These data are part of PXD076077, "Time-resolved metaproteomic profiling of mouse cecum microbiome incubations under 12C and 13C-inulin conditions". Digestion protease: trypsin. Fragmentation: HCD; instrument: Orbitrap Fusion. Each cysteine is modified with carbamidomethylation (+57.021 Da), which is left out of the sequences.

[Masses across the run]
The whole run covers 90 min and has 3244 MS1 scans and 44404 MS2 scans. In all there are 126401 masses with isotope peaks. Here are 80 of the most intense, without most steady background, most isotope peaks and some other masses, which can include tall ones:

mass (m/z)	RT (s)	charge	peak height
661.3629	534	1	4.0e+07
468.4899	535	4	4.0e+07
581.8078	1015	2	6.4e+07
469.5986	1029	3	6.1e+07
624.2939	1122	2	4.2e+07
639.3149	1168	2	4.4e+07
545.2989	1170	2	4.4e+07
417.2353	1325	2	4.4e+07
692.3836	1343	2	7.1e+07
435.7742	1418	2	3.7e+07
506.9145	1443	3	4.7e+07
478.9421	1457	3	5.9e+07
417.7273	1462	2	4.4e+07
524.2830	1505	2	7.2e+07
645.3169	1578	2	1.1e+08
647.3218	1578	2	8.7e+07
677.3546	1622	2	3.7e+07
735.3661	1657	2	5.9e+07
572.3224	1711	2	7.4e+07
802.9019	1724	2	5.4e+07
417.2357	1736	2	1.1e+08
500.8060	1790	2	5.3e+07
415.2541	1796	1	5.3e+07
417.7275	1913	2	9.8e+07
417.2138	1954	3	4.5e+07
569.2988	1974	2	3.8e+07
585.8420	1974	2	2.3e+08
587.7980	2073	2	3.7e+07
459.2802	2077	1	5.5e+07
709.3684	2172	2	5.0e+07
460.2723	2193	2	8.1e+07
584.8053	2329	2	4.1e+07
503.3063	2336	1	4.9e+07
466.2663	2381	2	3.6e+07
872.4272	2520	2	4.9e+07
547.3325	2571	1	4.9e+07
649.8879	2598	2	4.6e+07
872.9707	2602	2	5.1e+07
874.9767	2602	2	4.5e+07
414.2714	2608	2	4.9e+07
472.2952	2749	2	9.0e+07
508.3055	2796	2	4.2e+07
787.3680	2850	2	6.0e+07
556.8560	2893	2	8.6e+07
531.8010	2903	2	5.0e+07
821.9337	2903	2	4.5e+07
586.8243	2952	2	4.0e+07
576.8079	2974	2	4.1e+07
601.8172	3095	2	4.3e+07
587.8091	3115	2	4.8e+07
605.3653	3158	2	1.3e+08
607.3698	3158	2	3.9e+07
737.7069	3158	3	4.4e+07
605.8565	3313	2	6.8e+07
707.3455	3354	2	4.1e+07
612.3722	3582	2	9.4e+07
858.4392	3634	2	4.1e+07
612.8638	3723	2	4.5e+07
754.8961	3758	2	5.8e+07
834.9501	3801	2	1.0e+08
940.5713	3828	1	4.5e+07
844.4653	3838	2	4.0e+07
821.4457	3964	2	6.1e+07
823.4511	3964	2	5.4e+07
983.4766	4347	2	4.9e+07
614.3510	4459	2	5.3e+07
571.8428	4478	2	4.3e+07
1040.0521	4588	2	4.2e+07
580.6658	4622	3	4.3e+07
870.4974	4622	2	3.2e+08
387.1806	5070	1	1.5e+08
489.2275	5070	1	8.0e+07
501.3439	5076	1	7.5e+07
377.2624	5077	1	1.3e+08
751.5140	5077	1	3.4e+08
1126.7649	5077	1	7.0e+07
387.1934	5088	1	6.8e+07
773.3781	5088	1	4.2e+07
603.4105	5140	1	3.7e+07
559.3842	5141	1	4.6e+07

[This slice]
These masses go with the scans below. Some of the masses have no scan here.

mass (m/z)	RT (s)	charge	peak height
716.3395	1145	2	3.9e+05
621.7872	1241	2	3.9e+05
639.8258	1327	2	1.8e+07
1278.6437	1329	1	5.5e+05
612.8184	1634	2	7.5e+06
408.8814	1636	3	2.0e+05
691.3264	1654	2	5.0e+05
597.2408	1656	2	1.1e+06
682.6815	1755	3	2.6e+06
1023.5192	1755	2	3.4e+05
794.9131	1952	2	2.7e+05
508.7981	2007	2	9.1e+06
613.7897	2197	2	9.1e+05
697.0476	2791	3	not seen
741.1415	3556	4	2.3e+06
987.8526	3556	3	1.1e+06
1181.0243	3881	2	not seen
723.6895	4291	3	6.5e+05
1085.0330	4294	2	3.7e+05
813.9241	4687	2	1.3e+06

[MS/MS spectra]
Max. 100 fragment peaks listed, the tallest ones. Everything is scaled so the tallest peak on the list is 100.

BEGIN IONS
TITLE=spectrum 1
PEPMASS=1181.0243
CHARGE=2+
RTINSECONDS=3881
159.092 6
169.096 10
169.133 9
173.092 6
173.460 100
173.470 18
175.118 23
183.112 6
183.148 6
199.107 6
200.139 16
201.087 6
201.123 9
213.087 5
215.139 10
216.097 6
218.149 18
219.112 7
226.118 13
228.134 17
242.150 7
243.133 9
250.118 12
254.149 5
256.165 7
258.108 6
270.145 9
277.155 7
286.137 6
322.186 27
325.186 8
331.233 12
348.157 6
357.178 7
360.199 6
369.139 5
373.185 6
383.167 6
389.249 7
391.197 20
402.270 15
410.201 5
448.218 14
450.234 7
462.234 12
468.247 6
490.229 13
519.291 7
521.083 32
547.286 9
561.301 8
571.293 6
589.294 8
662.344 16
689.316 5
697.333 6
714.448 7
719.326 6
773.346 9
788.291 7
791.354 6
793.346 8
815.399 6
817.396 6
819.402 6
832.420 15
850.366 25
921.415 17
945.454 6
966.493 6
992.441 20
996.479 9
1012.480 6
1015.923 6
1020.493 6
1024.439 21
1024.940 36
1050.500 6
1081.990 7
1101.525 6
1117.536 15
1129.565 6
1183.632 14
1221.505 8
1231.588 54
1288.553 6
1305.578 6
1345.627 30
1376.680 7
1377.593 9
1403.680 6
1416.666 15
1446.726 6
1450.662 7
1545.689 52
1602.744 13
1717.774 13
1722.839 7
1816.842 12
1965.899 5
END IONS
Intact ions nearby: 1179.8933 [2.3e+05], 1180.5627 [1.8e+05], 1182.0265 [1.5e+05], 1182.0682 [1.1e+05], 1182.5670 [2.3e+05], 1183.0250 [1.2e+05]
Labelled peaks: no assignments
Peptide matches: not identified

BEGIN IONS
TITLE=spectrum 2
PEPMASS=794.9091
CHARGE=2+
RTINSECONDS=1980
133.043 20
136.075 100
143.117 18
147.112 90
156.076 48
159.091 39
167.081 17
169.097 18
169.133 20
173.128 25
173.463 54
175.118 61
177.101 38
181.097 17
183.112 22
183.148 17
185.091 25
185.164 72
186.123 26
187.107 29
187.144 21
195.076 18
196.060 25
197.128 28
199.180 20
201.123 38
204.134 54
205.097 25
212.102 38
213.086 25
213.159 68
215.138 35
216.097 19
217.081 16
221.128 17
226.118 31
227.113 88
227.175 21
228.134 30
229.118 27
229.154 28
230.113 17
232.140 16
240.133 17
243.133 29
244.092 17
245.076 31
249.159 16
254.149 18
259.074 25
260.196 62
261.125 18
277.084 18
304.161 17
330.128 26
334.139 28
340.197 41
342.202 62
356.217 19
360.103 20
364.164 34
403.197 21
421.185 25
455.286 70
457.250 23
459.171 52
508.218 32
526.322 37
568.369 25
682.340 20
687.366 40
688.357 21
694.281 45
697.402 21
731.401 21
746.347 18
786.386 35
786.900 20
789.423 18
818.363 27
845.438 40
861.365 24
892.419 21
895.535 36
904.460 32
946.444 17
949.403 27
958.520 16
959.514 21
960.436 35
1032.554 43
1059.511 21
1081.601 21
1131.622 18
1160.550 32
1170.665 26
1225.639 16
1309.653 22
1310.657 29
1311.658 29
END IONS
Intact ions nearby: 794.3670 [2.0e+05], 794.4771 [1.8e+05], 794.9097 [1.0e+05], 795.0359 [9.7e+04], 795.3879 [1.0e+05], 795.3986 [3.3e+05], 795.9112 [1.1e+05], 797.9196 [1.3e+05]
Labelled peaks: y1 +K at 147.112; y2 +G at 204.134; y3 +C at 364.164; y4 +G at 421.185; y5 +S at 508.218; y7 +GE at 694.281; y9 +VV at 892.419; b6 at 697.402; b8 +VV at 895.535; b10 +GE at 1081.601; b12 +SG at 1225.639; y2-18 at 186.123; y2-17 at 187.107; y11-17 at 1059.511; p-17(2+) at 786.386; imm(C(cam)) at 133.043
Peptide matches:
1. RNEILAVVGESGCGK, probability 0.99

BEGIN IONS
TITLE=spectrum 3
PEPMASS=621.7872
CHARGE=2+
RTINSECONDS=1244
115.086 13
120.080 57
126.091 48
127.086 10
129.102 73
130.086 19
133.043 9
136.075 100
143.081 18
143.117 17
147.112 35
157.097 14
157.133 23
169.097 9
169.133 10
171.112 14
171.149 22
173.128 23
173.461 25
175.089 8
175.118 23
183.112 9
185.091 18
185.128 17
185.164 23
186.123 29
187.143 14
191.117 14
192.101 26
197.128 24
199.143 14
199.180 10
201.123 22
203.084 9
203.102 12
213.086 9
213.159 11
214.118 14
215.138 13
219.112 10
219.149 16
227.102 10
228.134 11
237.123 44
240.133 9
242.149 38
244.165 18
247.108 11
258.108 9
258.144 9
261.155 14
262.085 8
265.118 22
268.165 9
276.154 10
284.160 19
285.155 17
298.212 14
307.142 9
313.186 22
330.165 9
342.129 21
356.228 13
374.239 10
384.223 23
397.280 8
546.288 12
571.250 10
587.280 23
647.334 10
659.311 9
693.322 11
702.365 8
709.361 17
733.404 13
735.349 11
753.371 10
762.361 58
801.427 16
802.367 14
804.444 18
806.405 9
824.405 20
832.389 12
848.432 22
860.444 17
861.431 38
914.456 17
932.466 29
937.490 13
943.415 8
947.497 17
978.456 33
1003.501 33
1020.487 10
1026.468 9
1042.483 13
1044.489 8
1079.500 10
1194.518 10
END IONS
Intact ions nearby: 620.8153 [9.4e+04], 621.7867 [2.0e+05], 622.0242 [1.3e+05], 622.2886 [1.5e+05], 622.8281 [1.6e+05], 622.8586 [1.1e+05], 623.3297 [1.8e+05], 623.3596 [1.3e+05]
Labelled peaks: y1 +K at 147.112; y2 +N at 261.155; y3 +L at 374.239; y5 +GD at 546.288; y6 +M[+15.9949] at 693.322; y7 +I at 806.405; y9 +GD at 978.456; y10 +T at 1079.500; b2 +YT at 265.118; y1-18 at 129.102; y1-17 at 130.086; y3-18 at 356.228; y9-64 at 914.456; b2-18 at 247.108; a2 at 237.123; imm(Y) at 136.075
Peptide matches:
1. YTGDIM[+15.9949]GDLNK, probability 0.99

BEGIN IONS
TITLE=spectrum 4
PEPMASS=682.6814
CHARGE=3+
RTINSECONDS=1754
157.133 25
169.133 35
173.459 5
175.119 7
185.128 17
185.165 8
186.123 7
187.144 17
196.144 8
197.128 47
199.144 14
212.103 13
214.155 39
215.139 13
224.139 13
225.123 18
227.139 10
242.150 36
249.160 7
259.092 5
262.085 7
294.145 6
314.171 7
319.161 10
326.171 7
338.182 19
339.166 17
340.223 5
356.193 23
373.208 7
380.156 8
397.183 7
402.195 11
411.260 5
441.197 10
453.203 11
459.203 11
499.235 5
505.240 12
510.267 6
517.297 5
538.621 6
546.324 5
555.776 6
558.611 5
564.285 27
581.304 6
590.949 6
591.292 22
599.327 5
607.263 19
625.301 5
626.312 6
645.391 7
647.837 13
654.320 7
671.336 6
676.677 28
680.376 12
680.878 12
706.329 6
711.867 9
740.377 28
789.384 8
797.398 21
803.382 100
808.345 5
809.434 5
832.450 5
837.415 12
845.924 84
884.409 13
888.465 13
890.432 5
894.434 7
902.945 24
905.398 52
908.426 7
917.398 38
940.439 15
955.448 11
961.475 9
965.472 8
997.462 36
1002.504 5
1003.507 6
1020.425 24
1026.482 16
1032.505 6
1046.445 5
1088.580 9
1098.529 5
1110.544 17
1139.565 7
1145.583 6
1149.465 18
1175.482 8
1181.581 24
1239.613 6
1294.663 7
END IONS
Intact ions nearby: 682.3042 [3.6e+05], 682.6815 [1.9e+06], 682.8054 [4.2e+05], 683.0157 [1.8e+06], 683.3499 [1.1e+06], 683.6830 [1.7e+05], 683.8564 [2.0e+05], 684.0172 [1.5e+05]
Labelled peaks: y1 +R at 175.119; y6 at 607.263; y7 +V at 706.329; y8 +P at 803.382; y8(2+) at 402.195; y9 +H at 940.439; y10 +G at 997.462; y10(2+) at 499.235; y11 +L at 1110.544; y11(2+) at 555.776; y12 +A at 1181.581; y12(2+) at 591.292; y13 +I at 1294.663; y13(2+) at 647.837; y15(2+) +GA at 711.867; y16(2+) +G at 740.377; y17(2+) +N at 797.398; y18(2+) +P at 845.924; y18(3+) at 564.285; y19(2+) +N at 902.945; b2 +QL at 242.150; b3 +N at 356.193; y18-17(2+) at 837.415; y19-17(2+) at 894.434; b2-18 at 224.139; b2-17 at 225.123; b3-18 at 338.182; b3-17 at 339.166; b12-18 at 1088.580; a2 at 214.155; p-18(3+) at 676.677; AI-28 internal at 157.133; PV-28 internal at 169.133; AI internal at 185.128; PV internal at 197.128; NP internal at 212.103; PNGGA internal at 397.183; PNGGAI internal at 510.267
Peptide matches:
1. QLNPNGGAIALGHPVGASGCR, probability 0.99

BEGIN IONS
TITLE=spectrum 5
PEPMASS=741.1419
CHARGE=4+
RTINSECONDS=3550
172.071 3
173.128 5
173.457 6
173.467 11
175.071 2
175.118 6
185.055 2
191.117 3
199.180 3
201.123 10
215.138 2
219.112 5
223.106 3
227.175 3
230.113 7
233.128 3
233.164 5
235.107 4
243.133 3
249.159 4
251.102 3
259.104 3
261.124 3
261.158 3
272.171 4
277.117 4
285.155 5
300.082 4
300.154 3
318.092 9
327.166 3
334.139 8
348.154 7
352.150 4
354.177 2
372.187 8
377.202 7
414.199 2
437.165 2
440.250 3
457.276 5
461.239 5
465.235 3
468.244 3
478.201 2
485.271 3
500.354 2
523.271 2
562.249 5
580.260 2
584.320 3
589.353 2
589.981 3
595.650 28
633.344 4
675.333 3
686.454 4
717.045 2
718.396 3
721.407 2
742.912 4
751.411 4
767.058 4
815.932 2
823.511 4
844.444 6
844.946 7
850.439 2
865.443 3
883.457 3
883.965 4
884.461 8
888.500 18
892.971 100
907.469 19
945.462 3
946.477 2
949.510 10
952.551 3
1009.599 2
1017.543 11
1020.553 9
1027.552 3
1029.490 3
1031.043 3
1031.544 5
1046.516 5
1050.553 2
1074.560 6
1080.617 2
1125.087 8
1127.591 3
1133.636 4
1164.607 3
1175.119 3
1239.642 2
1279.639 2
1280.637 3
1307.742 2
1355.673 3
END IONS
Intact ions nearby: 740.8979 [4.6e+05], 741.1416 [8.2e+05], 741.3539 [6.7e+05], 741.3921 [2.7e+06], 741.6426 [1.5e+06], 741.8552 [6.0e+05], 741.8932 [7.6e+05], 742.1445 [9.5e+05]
Labelled peaks: y1 +R at 175.118; y4 +VLI at 500.354; y6 +SV at 686.454; y7 +H at 823.511; y8 +E at 952.551; y9 +Q at 1080.617; y11 +NL at 1307.742; y13(2+) +GH at 751.411; y14(2+) +E at 815.932; y15(2+) +G at 844.444; y16(2+) +P at 892.971; y16(3+) at 595.650; y17(2+) +I at 949.510; y17(3+) at 633.344; y18(2+) +Y at 1031.043; y19(2+) +S at 1074.560; y20(2+) +T at 1125.087; b2 +LS at 201.123; b4 +NG at 372.187; b5 +I at 485.271; y16-18(2+) at 883.965; y16-17(2+) at 884.461; b4-18 at 354.177; b5-17 at 468.244; b10-18 at 1046.516; a2 at 173.128; a5 at 457.276; NG internal at 172.071; LI-28 internal at 199.180; IE-28 internal at 215.138; SY-28 internal at 223.106; LI internal at 227.175; IE internal at 243.133; SY internal at 251.102; SNG internal at 259.104; NGI internal at 285.155; GIE internal at 300.154; TSY-18 internal at 334.139; TSY internal at 352.150; NGIE internal at 414.199; SYIP internal at 461.239; TSYI internal at 465.235; PGEGH internal at 478.201; y15(2+) isotope at 844.946; y18(2+) isotope at 1031.544
Peptide matches:
1. LSNGIEVTSYIPGEGHNLQEHSVVLIR, probability 0.99

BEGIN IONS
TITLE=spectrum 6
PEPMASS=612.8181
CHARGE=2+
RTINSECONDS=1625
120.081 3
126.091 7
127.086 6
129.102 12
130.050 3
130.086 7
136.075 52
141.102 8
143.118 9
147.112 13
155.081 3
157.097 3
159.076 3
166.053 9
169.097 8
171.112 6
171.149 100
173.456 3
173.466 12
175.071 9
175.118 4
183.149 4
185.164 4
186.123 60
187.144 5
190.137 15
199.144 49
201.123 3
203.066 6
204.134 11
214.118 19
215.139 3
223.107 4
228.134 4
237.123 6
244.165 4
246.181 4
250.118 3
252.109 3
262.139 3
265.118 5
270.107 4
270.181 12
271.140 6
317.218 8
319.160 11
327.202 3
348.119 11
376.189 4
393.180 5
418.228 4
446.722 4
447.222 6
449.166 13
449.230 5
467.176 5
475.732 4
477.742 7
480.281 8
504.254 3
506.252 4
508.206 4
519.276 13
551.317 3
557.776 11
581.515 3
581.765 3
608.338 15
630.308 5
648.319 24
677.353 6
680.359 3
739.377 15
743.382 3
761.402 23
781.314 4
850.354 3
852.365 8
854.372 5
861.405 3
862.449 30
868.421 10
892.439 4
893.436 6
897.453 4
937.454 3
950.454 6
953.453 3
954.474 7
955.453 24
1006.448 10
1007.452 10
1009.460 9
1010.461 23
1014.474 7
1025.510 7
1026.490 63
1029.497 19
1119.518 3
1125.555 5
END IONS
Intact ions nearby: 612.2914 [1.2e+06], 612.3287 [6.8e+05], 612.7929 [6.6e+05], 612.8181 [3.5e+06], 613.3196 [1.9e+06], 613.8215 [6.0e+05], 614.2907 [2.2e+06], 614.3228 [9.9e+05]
Labelled peaks: y1 +K at 147.112; y2 +V at 246.181; y3 +A at 317.218; y4 +Y at 480.281; y5 +A at 551.317; y6 +G at 608.338; y7 +M at 739.377; y8 +E at 868.421; y9 +S at 955.453; y10 +A at 1026.490; y11 +V at 1125.555; b2 +VV at 199.144; b3 +A at 270.181; y1-18 at 129.102; y1-17 at 130.086; y10-17 at 1009.460; a2 at 171.149; SEM internal at 348.119; imm(Y) at 136.075
Peptide matches:
1. VVASEMGAYAVK, probability 0.99

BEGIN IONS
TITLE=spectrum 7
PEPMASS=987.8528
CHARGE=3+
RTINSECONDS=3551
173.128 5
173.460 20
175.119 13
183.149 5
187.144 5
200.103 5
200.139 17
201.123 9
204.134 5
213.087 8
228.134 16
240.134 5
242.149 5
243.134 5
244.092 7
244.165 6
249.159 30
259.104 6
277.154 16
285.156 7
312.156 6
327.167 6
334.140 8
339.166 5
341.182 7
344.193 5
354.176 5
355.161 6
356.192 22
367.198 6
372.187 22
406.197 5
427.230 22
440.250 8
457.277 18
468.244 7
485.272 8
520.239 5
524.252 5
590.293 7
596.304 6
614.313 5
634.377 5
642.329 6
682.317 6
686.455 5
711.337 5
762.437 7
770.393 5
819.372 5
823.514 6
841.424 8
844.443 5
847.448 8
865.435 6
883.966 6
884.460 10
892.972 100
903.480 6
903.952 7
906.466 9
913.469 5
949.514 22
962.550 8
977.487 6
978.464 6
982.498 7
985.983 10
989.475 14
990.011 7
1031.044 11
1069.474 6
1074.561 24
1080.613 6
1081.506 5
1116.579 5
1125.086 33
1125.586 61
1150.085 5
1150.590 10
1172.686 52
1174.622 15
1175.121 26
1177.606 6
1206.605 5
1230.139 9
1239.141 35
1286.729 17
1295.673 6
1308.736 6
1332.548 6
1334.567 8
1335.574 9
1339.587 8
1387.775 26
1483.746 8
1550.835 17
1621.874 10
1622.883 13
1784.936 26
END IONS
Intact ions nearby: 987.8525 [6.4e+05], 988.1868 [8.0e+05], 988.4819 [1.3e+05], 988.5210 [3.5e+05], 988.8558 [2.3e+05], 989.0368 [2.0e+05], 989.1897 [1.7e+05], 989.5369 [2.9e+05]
The same neutral mass as scan 5, in a different charge state and at about the same time. Recurring here: scan 5's y7, y9, y15(2+), y16(2+), y17(2+), y18(2+), y19(2+) and y20(2+).
Labelled peaks: y1 +R at 175.119; y6 at 686.455; y7 +H at 823.514; y9 +QE at 1080.613; y15(2+) at 844.443; y16 +P at 1784.936; y16(2+) at 892.972; y17(2+) +I at 949.514; y18(2+) +Y at 1031.044; y19(2+) +S at 1074.561; y20(2+) +T at 1125.086; y21(2+) +V at 1174.622; y22(2+) +E at 1239.141; y23(2+) +I at 1295.673; b2 +LS at 201.123; b4 +NG at 372.187; b5 +I at 485.272; b6 +E at 614.313; b11 at 1177.606; y16-18(2+) at 883.966; y16-17(2+) at 884.460; y20-17(2+) at 1116.579; y22-18(2+) at 1230.139; b4-18 at 354.176; b4-17 at 355.161; b5-17 at 468.244; b6-18 at 596.304; a2 at 173.128; a4 at 344.193; a5 at 457.277; GEG internal at 244.092; SNG internal at 259.104; NGI internal at 285.156; NLQ internal at 356.192; y20(2+) isotope at 1125.586; y21(2+) isotope at 1175.121
Peptide matches:
1. LSNGIEVTSYIPGEGHNLQEHSVVLIR, probability 0.98

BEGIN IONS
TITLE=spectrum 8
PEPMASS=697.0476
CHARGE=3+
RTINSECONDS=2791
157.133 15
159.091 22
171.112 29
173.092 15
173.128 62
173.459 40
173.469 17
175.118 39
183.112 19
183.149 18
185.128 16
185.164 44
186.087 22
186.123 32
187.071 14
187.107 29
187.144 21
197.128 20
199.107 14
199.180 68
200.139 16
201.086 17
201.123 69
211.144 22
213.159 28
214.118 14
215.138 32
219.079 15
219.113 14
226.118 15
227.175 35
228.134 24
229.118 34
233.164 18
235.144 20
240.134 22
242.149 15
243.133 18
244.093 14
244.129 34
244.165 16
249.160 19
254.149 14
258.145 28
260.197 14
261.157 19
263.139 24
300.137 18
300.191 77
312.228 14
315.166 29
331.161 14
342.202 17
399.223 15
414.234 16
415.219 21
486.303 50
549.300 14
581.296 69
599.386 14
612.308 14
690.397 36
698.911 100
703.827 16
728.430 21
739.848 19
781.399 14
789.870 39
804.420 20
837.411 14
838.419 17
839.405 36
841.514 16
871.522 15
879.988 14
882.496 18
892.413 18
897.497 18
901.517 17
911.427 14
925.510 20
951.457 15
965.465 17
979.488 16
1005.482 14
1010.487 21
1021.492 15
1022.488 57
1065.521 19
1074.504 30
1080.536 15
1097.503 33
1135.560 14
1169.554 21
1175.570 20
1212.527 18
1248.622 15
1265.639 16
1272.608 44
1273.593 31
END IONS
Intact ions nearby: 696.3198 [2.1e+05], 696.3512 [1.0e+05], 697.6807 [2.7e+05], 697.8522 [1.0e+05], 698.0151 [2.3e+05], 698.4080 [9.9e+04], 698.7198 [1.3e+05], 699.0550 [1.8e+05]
Labelled peaks: y4 at 486.303; y5 +I at 599.386; y6 +E at 728.430; y7 +I at 841.514; y15(2+) at 879.988; b3 +SGV at 244.129; b4 +S at 331.161; b12 at 1248.622; y4-17(2+) at 235.144; b3-18 at 226.118
Peptide matches:
1. SGVSPDNHLVEIIEIPNKK, probability 0.85

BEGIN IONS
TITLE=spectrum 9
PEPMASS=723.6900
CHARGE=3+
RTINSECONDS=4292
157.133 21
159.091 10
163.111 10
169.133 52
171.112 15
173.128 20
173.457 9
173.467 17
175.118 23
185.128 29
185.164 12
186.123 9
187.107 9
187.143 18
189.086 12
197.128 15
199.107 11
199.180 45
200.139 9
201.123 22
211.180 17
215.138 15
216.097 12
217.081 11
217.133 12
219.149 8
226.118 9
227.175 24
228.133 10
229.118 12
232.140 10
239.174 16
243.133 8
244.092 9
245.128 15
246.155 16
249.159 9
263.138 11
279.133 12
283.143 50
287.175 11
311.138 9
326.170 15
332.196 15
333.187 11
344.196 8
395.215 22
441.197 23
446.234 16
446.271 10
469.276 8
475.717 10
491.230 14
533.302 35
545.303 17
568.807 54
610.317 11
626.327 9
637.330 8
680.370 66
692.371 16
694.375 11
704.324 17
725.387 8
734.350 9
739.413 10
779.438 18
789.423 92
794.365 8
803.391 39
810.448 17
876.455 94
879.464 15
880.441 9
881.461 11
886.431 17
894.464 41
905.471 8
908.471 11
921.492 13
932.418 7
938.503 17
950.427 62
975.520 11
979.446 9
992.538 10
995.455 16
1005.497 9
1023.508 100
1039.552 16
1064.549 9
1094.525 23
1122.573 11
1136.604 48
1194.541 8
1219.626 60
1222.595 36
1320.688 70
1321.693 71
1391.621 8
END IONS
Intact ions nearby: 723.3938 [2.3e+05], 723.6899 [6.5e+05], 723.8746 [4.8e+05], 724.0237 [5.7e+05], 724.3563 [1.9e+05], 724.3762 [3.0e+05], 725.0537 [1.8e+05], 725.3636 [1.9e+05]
Labelled peaks: y1 +R at 175.118; y2 +A at 246.155; y4 +AE at 446.234; y5 +V at 545.303; y6 +F at 692.371; y7 +P at 789.423; y7(2+) at 395.215; y8 +S at 876.455; y9 +V at 975.520; b2 +IA at 185.128; b3 +F at 332.196; b11 at 1194.541; a2 at 157.133
Peptide matches:
1. IAFPDSSFTNNVSPFVAEAR, probability 0.99

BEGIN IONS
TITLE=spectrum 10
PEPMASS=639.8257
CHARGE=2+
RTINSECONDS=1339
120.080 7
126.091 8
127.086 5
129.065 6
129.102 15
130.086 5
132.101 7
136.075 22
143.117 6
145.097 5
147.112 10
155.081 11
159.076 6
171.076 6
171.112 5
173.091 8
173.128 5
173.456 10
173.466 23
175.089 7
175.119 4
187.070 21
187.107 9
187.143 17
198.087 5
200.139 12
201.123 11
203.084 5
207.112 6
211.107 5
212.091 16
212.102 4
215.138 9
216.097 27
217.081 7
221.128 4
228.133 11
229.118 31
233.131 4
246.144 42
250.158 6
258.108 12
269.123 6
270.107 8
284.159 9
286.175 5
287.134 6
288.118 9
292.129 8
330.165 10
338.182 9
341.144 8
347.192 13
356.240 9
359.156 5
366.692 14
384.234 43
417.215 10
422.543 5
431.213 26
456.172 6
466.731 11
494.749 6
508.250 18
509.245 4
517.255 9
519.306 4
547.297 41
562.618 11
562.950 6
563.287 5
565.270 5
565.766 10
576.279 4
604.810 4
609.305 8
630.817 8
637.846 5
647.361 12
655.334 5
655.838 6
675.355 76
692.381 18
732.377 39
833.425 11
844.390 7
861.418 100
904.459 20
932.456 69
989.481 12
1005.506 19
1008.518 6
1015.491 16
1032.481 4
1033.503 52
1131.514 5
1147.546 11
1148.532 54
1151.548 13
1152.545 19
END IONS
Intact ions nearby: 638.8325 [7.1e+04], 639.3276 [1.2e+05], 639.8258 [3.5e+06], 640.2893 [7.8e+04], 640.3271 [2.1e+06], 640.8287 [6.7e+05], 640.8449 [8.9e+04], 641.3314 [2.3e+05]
Labelled peaks: y1 +L at 132.101; y2 +N at 246.144; y3 +T at 347.192; b4 at 384.234; b5 +Y at 547.297; b6 +Q at 675.355; b6(2+) at 338.182; b7 +G at 732.377; b7(2+) at 366.692; b8 +E at 861.418; b8(2+) at 431.213; b9 +A at 932.456; b9(2+) at 466.731; b10 +T at 1033.503; b10(2+) at 517.255; b11 +N at 1147.546; y2-18 at 228.133; y2-17 at 229.118; y3-17 at 330.165; b8-17 at 844.390; b10-18 at 1015.491; b10-18(2+) at 508.250; b11-18(2+) at 565.270; b11-17(2+) at 565.766; a4 at 356.240; a5 at 519.306; a6 at 647.361; a8 at 833.425; a9 at 904.459; a10 at 1005.506; p-18(2+) at 630.817; GA internal at 129.065; AV-28 internal at 143.117; AT-28 internal at 145.097; AT-18 internal at 155.081; GE-28 internal at 159.076; AV internal at 171.112; AT internal at 173.091; GE internal at 187.070; TN-18 internal at 198.087; TN internal at 216.097; GEA internal at 258.108; ATN-18 internal at 269.123; ATN internal at 287.134; YQ internal at 292.129; GEAT internal at 359.156; imm(Y) at 136.075
Peptide matches:
1. RGAVYQGEATNL, probability 0.99

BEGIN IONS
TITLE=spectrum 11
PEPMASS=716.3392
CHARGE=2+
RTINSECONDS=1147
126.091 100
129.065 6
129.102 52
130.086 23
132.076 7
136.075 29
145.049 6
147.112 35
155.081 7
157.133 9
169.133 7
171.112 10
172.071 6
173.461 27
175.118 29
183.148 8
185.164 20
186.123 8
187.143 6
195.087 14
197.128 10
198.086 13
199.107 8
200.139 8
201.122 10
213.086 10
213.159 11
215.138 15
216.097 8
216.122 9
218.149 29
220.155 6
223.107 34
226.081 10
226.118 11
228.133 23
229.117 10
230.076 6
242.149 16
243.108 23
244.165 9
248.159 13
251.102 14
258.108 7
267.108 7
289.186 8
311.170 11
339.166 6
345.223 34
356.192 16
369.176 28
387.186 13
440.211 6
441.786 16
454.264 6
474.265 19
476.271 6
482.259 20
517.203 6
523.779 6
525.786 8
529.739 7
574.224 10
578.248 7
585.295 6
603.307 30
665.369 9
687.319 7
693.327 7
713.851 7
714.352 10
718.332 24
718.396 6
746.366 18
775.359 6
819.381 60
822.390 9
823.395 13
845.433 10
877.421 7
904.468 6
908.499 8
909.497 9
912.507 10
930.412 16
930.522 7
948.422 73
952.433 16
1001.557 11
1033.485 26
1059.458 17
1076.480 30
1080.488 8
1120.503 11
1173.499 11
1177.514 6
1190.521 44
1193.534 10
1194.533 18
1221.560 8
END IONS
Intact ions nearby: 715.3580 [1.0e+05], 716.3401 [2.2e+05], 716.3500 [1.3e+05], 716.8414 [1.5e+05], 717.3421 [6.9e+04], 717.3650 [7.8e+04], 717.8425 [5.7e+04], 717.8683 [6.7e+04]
Labelled peaks: y1 +R at 175.118; y3 +GL at 345.223; y4 +E at 474.265; y5 +E at 603.307; y6 +D at 718.332; y7 +T at 819.381; y8 +E at 948.422; y9 +Q at 1076.480; y10 +N at 1190.521; b2 +GA at 129.065; b3 +I at 242.149; b4 +N at 356.192; y5-18 at 585.295; y8-18 at 930.412; y9-17 at 1059.458; y9-18(2+) at 529.739; y10-17 at 1173.499; b4-17 at 339.166
Peptide matches:
1. GAINQETDEEGLR, probability 0.99

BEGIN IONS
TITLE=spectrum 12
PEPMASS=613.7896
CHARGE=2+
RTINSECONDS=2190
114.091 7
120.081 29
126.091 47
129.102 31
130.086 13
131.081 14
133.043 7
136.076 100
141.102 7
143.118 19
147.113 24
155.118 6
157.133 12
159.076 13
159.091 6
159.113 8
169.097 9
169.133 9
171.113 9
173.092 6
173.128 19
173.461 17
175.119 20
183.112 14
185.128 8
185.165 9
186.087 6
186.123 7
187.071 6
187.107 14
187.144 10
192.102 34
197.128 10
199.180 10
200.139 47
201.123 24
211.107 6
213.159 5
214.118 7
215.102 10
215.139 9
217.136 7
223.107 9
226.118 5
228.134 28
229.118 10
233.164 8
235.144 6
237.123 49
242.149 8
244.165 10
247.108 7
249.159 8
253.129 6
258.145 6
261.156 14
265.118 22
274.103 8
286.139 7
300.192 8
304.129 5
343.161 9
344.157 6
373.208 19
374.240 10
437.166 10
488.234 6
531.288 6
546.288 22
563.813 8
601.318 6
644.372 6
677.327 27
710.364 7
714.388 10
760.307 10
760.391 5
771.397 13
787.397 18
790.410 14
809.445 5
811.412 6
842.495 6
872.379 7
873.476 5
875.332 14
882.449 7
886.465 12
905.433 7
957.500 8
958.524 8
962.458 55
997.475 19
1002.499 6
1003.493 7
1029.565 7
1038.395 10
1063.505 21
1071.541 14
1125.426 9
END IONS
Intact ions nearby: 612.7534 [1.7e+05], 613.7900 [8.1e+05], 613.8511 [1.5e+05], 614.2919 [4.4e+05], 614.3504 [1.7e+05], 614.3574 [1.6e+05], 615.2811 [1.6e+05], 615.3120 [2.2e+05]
Compared with scan 3, the neutral mass is about 16.00 Da lighter. Recurring here: that scan's b2, y1, y2, y3 and y5. Shifted by that mass: that scan's y6 to 677.327, y7 to 790.410, y9 to 962.458, y10 to 1063.505.
Labelled peaks: y1 +K at 147.113; y2 +N at 261.156; y3 +L at 374.240; y5 +GD at 546.288; y6 +M at 677.327; y7 +I at 790.410; y8 +D at 905.433; y9 +G at 962.458; y10 +T at 1063.505; b2 +YT at 265.118; b4 +GD at 437.166; y1-18 at 129.102; y1-17 at 130.086; b2-18 at 247.108; b3-18 at 304.129; a2 at 237.123; TGD internal at 274.103; GDI internal at 286.139; DLN internal at 343.161; imm(Y) at 136.076
Peptide matches:
1. YTGDIMGDLNK, probability 0.99

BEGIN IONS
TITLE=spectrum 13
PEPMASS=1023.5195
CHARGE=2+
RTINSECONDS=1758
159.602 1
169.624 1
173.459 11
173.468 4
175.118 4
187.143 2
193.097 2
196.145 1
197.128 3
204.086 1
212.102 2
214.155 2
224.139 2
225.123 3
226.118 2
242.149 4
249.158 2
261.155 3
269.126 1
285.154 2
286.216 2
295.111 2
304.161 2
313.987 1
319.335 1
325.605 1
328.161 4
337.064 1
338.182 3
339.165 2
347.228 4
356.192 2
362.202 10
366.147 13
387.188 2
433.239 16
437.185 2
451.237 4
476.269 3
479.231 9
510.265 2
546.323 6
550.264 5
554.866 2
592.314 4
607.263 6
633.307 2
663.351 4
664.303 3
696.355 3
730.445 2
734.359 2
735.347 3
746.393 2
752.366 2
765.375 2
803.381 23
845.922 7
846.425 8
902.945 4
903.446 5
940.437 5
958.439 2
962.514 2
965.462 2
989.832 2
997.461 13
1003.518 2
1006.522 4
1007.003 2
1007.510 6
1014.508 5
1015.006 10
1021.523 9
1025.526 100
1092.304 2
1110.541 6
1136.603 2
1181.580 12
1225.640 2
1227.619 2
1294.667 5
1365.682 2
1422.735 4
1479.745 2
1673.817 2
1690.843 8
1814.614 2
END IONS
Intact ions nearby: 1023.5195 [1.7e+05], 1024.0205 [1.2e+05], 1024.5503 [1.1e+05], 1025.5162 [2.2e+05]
The same neutral mass as scan 4, in a different charge state and at about the same time. Recurring here: scan 4's y8, y9, y10, y11, y12, y13, y18(2+) and y19(2+).
Labelled peaks: y1 +R at 175.118; y6 at 607.263; y8 +PV at 803.381; y9 +H at 940.437; y10 +G at 997.461; y11 +L at 1110.541; y12 +A at 1181.580; y13 +I at 1294.667; y15 +GA at 1422.735; y16 +G at 1479.745; y18 +PN at 1690.843; y18(2+) at 845.922; y19(2+) +N at 902.945; b2 +QL at 242.149; b3 +N at 356.192; b8 at 752.366; y18-17 at 1673.817; b2-18 at 224.139; b2-17 at 225.123; b3-18 at 338.182; b3-17 at 339.165; b5-17 at 550.264; b7-17 at 664.303; b8-18 at 734.359; b8-17 at 735.347; b13-18 at 1225.640; a2 at 214.155; p-18(2+) at 1014.508; p-17(2+) at 1015.006; PNG internal at 269.126; PNGGAI internal at 510.265; y18(2+) isotope at 846.425; y19(2+) isotope at 903.446
Peptide matches:
1. QLNPNGGAIALGHPVGASGCR, probability 0.99

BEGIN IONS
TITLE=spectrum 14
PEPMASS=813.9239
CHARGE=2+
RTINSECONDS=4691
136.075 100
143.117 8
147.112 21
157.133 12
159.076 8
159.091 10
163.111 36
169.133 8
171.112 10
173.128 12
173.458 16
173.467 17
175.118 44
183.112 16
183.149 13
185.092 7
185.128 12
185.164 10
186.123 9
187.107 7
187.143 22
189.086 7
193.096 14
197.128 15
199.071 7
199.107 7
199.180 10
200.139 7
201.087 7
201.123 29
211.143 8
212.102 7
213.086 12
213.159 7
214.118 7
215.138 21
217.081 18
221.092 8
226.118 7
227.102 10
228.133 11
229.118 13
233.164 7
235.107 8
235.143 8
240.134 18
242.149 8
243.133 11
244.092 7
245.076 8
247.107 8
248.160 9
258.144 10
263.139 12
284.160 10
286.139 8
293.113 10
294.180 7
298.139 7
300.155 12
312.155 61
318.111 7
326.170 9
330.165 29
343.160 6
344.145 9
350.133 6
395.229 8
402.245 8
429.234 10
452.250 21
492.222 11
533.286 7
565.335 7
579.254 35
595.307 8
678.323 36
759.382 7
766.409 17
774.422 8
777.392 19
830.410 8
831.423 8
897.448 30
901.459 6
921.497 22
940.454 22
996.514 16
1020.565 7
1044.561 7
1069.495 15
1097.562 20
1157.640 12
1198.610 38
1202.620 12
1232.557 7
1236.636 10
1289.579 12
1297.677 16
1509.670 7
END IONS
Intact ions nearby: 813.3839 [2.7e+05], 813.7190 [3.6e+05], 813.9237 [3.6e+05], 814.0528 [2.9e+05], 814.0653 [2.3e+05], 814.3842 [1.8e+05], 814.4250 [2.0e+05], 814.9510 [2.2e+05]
Labelled peaks: y1 +K at 147.112; y2 +T at 248.160; y3 +F at 395.229; y4 +G at 452.250; y5 +L at 565.335; y7 +SN at 766.409; y8 +M at 897.448; y9 +V at 996.514; y10 +T at 1097.562; y11 +T at 1198.610; y12 +V at 1297.677; b2 +DT at 217.081; b3 +I at 330.165; b4 +V at 429.234; b2-18 at 199.071; b3-18 at 312.155; a2 at 189.086
Peptide matches:
1. DTIVTTVMSNLGFTK, probability 0.99

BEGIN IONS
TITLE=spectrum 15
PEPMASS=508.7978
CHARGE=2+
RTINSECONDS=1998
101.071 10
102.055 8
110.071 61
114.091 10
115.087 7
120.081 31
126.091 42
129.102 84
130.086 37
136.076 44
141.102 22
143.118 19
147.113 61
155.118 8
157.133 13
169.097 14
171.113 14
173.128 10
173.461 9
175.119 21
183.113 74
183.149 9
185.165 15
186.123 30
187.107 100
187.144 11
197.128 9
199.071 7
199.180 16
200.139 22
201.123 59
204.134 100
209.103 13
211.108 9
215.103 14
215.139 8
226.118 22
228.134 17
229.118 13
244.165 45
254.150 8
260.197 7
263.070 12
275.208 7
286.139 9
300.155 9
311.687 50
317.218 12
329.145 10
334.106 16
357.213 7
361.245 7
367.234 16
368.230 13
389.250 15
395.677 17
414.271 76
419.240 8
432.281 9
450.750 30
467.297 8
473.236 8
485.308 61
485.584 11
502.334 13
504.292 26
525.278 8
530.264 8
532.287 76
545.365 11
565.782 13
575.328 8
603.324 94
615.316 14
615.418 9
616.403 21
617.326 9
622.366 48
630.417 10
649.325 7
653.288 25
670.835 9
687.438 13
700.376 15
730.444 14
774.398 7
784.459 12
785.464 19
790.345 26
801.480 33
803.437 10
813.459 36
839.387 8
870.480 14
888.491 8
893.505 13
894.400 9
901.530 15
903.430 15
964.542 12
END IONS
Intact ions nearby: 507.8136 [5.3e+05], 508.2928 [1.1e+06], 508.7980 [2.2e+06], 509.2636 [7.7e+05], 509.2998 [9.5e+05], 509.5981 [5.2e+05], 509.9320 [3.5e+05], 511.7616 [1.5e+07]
Labelled peaks: y1 +K at 147.113; y2 +G at 204.134; y3 +I at 317.218; y4 +P at 414.271; y5 +A at 485.308; y6 +H at 622.366; y6(2+) at 311.687; y7(2+) +I at 368.230; b5 at 532.287; b6 +A at 603.324; b7 +P at 700.376; b8 +I at 813.459; b9 +G at 870.480; y1-18 at 129.102; y1-17 at 130.086; y2-18 at 186.123; y2-17 at 187.107; a3 at 254.150; a5 at 504.292; a6 at 575.328; a8 at 785.464; IHAP internal at 419.240; imm(Q) at 101.071; imm(H) at 110.071
Peptide matches:
1. [-17.0265]-QGLIHAPIGK, probability 0.99
Probably co-isolated: EVADM[+15.9949]AYDIINKK, charge 3, m/z 509.26; its peaks: b2 at 229.118; y2 at 275.208; b3 at 300.155; y3 at 389.250; y4 at 502.334; y5 at 615.418; y6 at 730.444; y7 at 893.505; y8 at 964.542

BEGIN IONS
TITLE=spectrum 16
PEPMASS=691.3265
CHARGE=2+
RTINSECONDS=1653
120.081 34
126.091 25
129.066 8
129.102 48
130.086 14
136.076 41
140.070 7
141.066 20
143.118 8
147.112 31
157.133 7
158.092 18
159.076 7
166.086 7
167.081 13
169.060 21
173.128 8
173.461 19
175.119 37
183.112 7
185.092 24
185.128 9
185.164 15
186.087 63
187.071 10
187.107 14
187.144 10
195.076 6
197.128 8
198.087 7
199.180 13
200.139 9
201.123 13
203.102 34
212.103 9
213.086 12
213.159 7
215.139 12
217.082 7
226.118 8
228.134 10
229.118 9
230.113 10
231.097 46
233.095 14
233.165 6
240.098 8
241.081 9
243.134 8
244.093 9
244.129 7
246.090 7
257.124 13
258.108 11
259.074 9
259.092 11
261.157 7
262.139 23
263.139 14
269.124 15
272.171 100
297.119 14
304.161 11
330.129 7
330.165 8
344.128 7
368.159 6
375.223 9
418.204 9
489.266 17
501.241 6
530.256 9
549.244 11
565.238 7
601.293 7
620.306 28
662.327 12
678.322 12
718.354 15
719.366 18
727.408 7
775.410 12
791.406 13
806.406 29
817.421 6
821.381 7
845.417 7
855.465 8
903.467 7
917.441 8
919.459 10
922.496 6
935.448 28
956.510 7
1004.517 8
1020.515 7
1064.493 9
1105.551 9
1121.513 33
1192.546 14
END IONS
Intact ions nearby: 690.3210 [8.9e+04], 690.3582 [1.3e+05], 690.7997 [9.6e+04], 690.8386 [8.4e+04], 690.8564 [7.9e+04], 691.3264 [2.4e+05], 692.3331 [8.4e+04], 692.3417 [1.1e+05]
Labelled peaks: y1 +R at 175.119; y2 +E at 304.161; y3 +N at 418.204; y4 +M[+15.9949] at 565.238; y5 +I at 678.322; y6 +L at 791.406; y7 +Q at 919.459; y8 +T at 1020.515; y1-17 at 158.092; y4-64 at 501.241; y6-64 at 727.408; y7-64 at 855.465; y8-64 at 956.510; b3-18 at 344.128; a2 at 233.095
Peptide matches:
1. EMTTQLIM[+15.9949]NER, probability 0.70
2. EM[+15.9949]TTQLIMNER, probability 0.20
The peaks do not settle the modification site.

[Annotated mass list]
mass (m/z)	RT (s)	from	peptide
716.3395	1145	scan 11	GAINQETDEEGLR
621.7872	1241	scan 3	YTGDIM[+15.9949]GDLNK
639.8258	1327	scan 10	RGAVYQGEATNL
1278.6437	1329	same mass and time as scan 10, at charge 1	RGAVYQGEATNL
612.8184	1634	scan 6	VVASEMGAYAVK
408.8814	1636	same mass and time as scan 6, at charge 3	VVASEMGAYAVK
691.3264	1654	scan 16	EMTTQLIM[+15.9949]NER (site uncertain)
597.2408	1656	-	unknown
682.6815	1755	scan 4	QLNPNGGAIALGHPVGASGCR
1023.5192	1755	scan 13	QLNPNGGAIALGHPVGASGCR
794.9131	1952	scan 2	RNEILAVVGESGCGK
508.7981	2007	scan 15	[-17.0265]-QGLIHAPIGK
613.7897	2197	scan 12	YTGDIMGDLNK
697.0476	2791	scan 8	SGVSPDNHLVEIIEIPNKK
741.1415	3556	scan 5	LSNGIEVTSYIPGEGHNLQEHSVVLIR
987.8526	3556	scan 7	LSNGIEVTSYIPGEGHNLQEHSVVLIR
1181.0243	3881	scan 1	unknown
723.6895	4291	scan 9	IAFPDSSFTNNVSPFVAEAR
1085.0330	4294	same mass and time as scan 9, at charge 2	IAFPDSSFTNNVSPFVAEAR
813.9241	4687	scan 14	DTIVTTVMSNLGFTK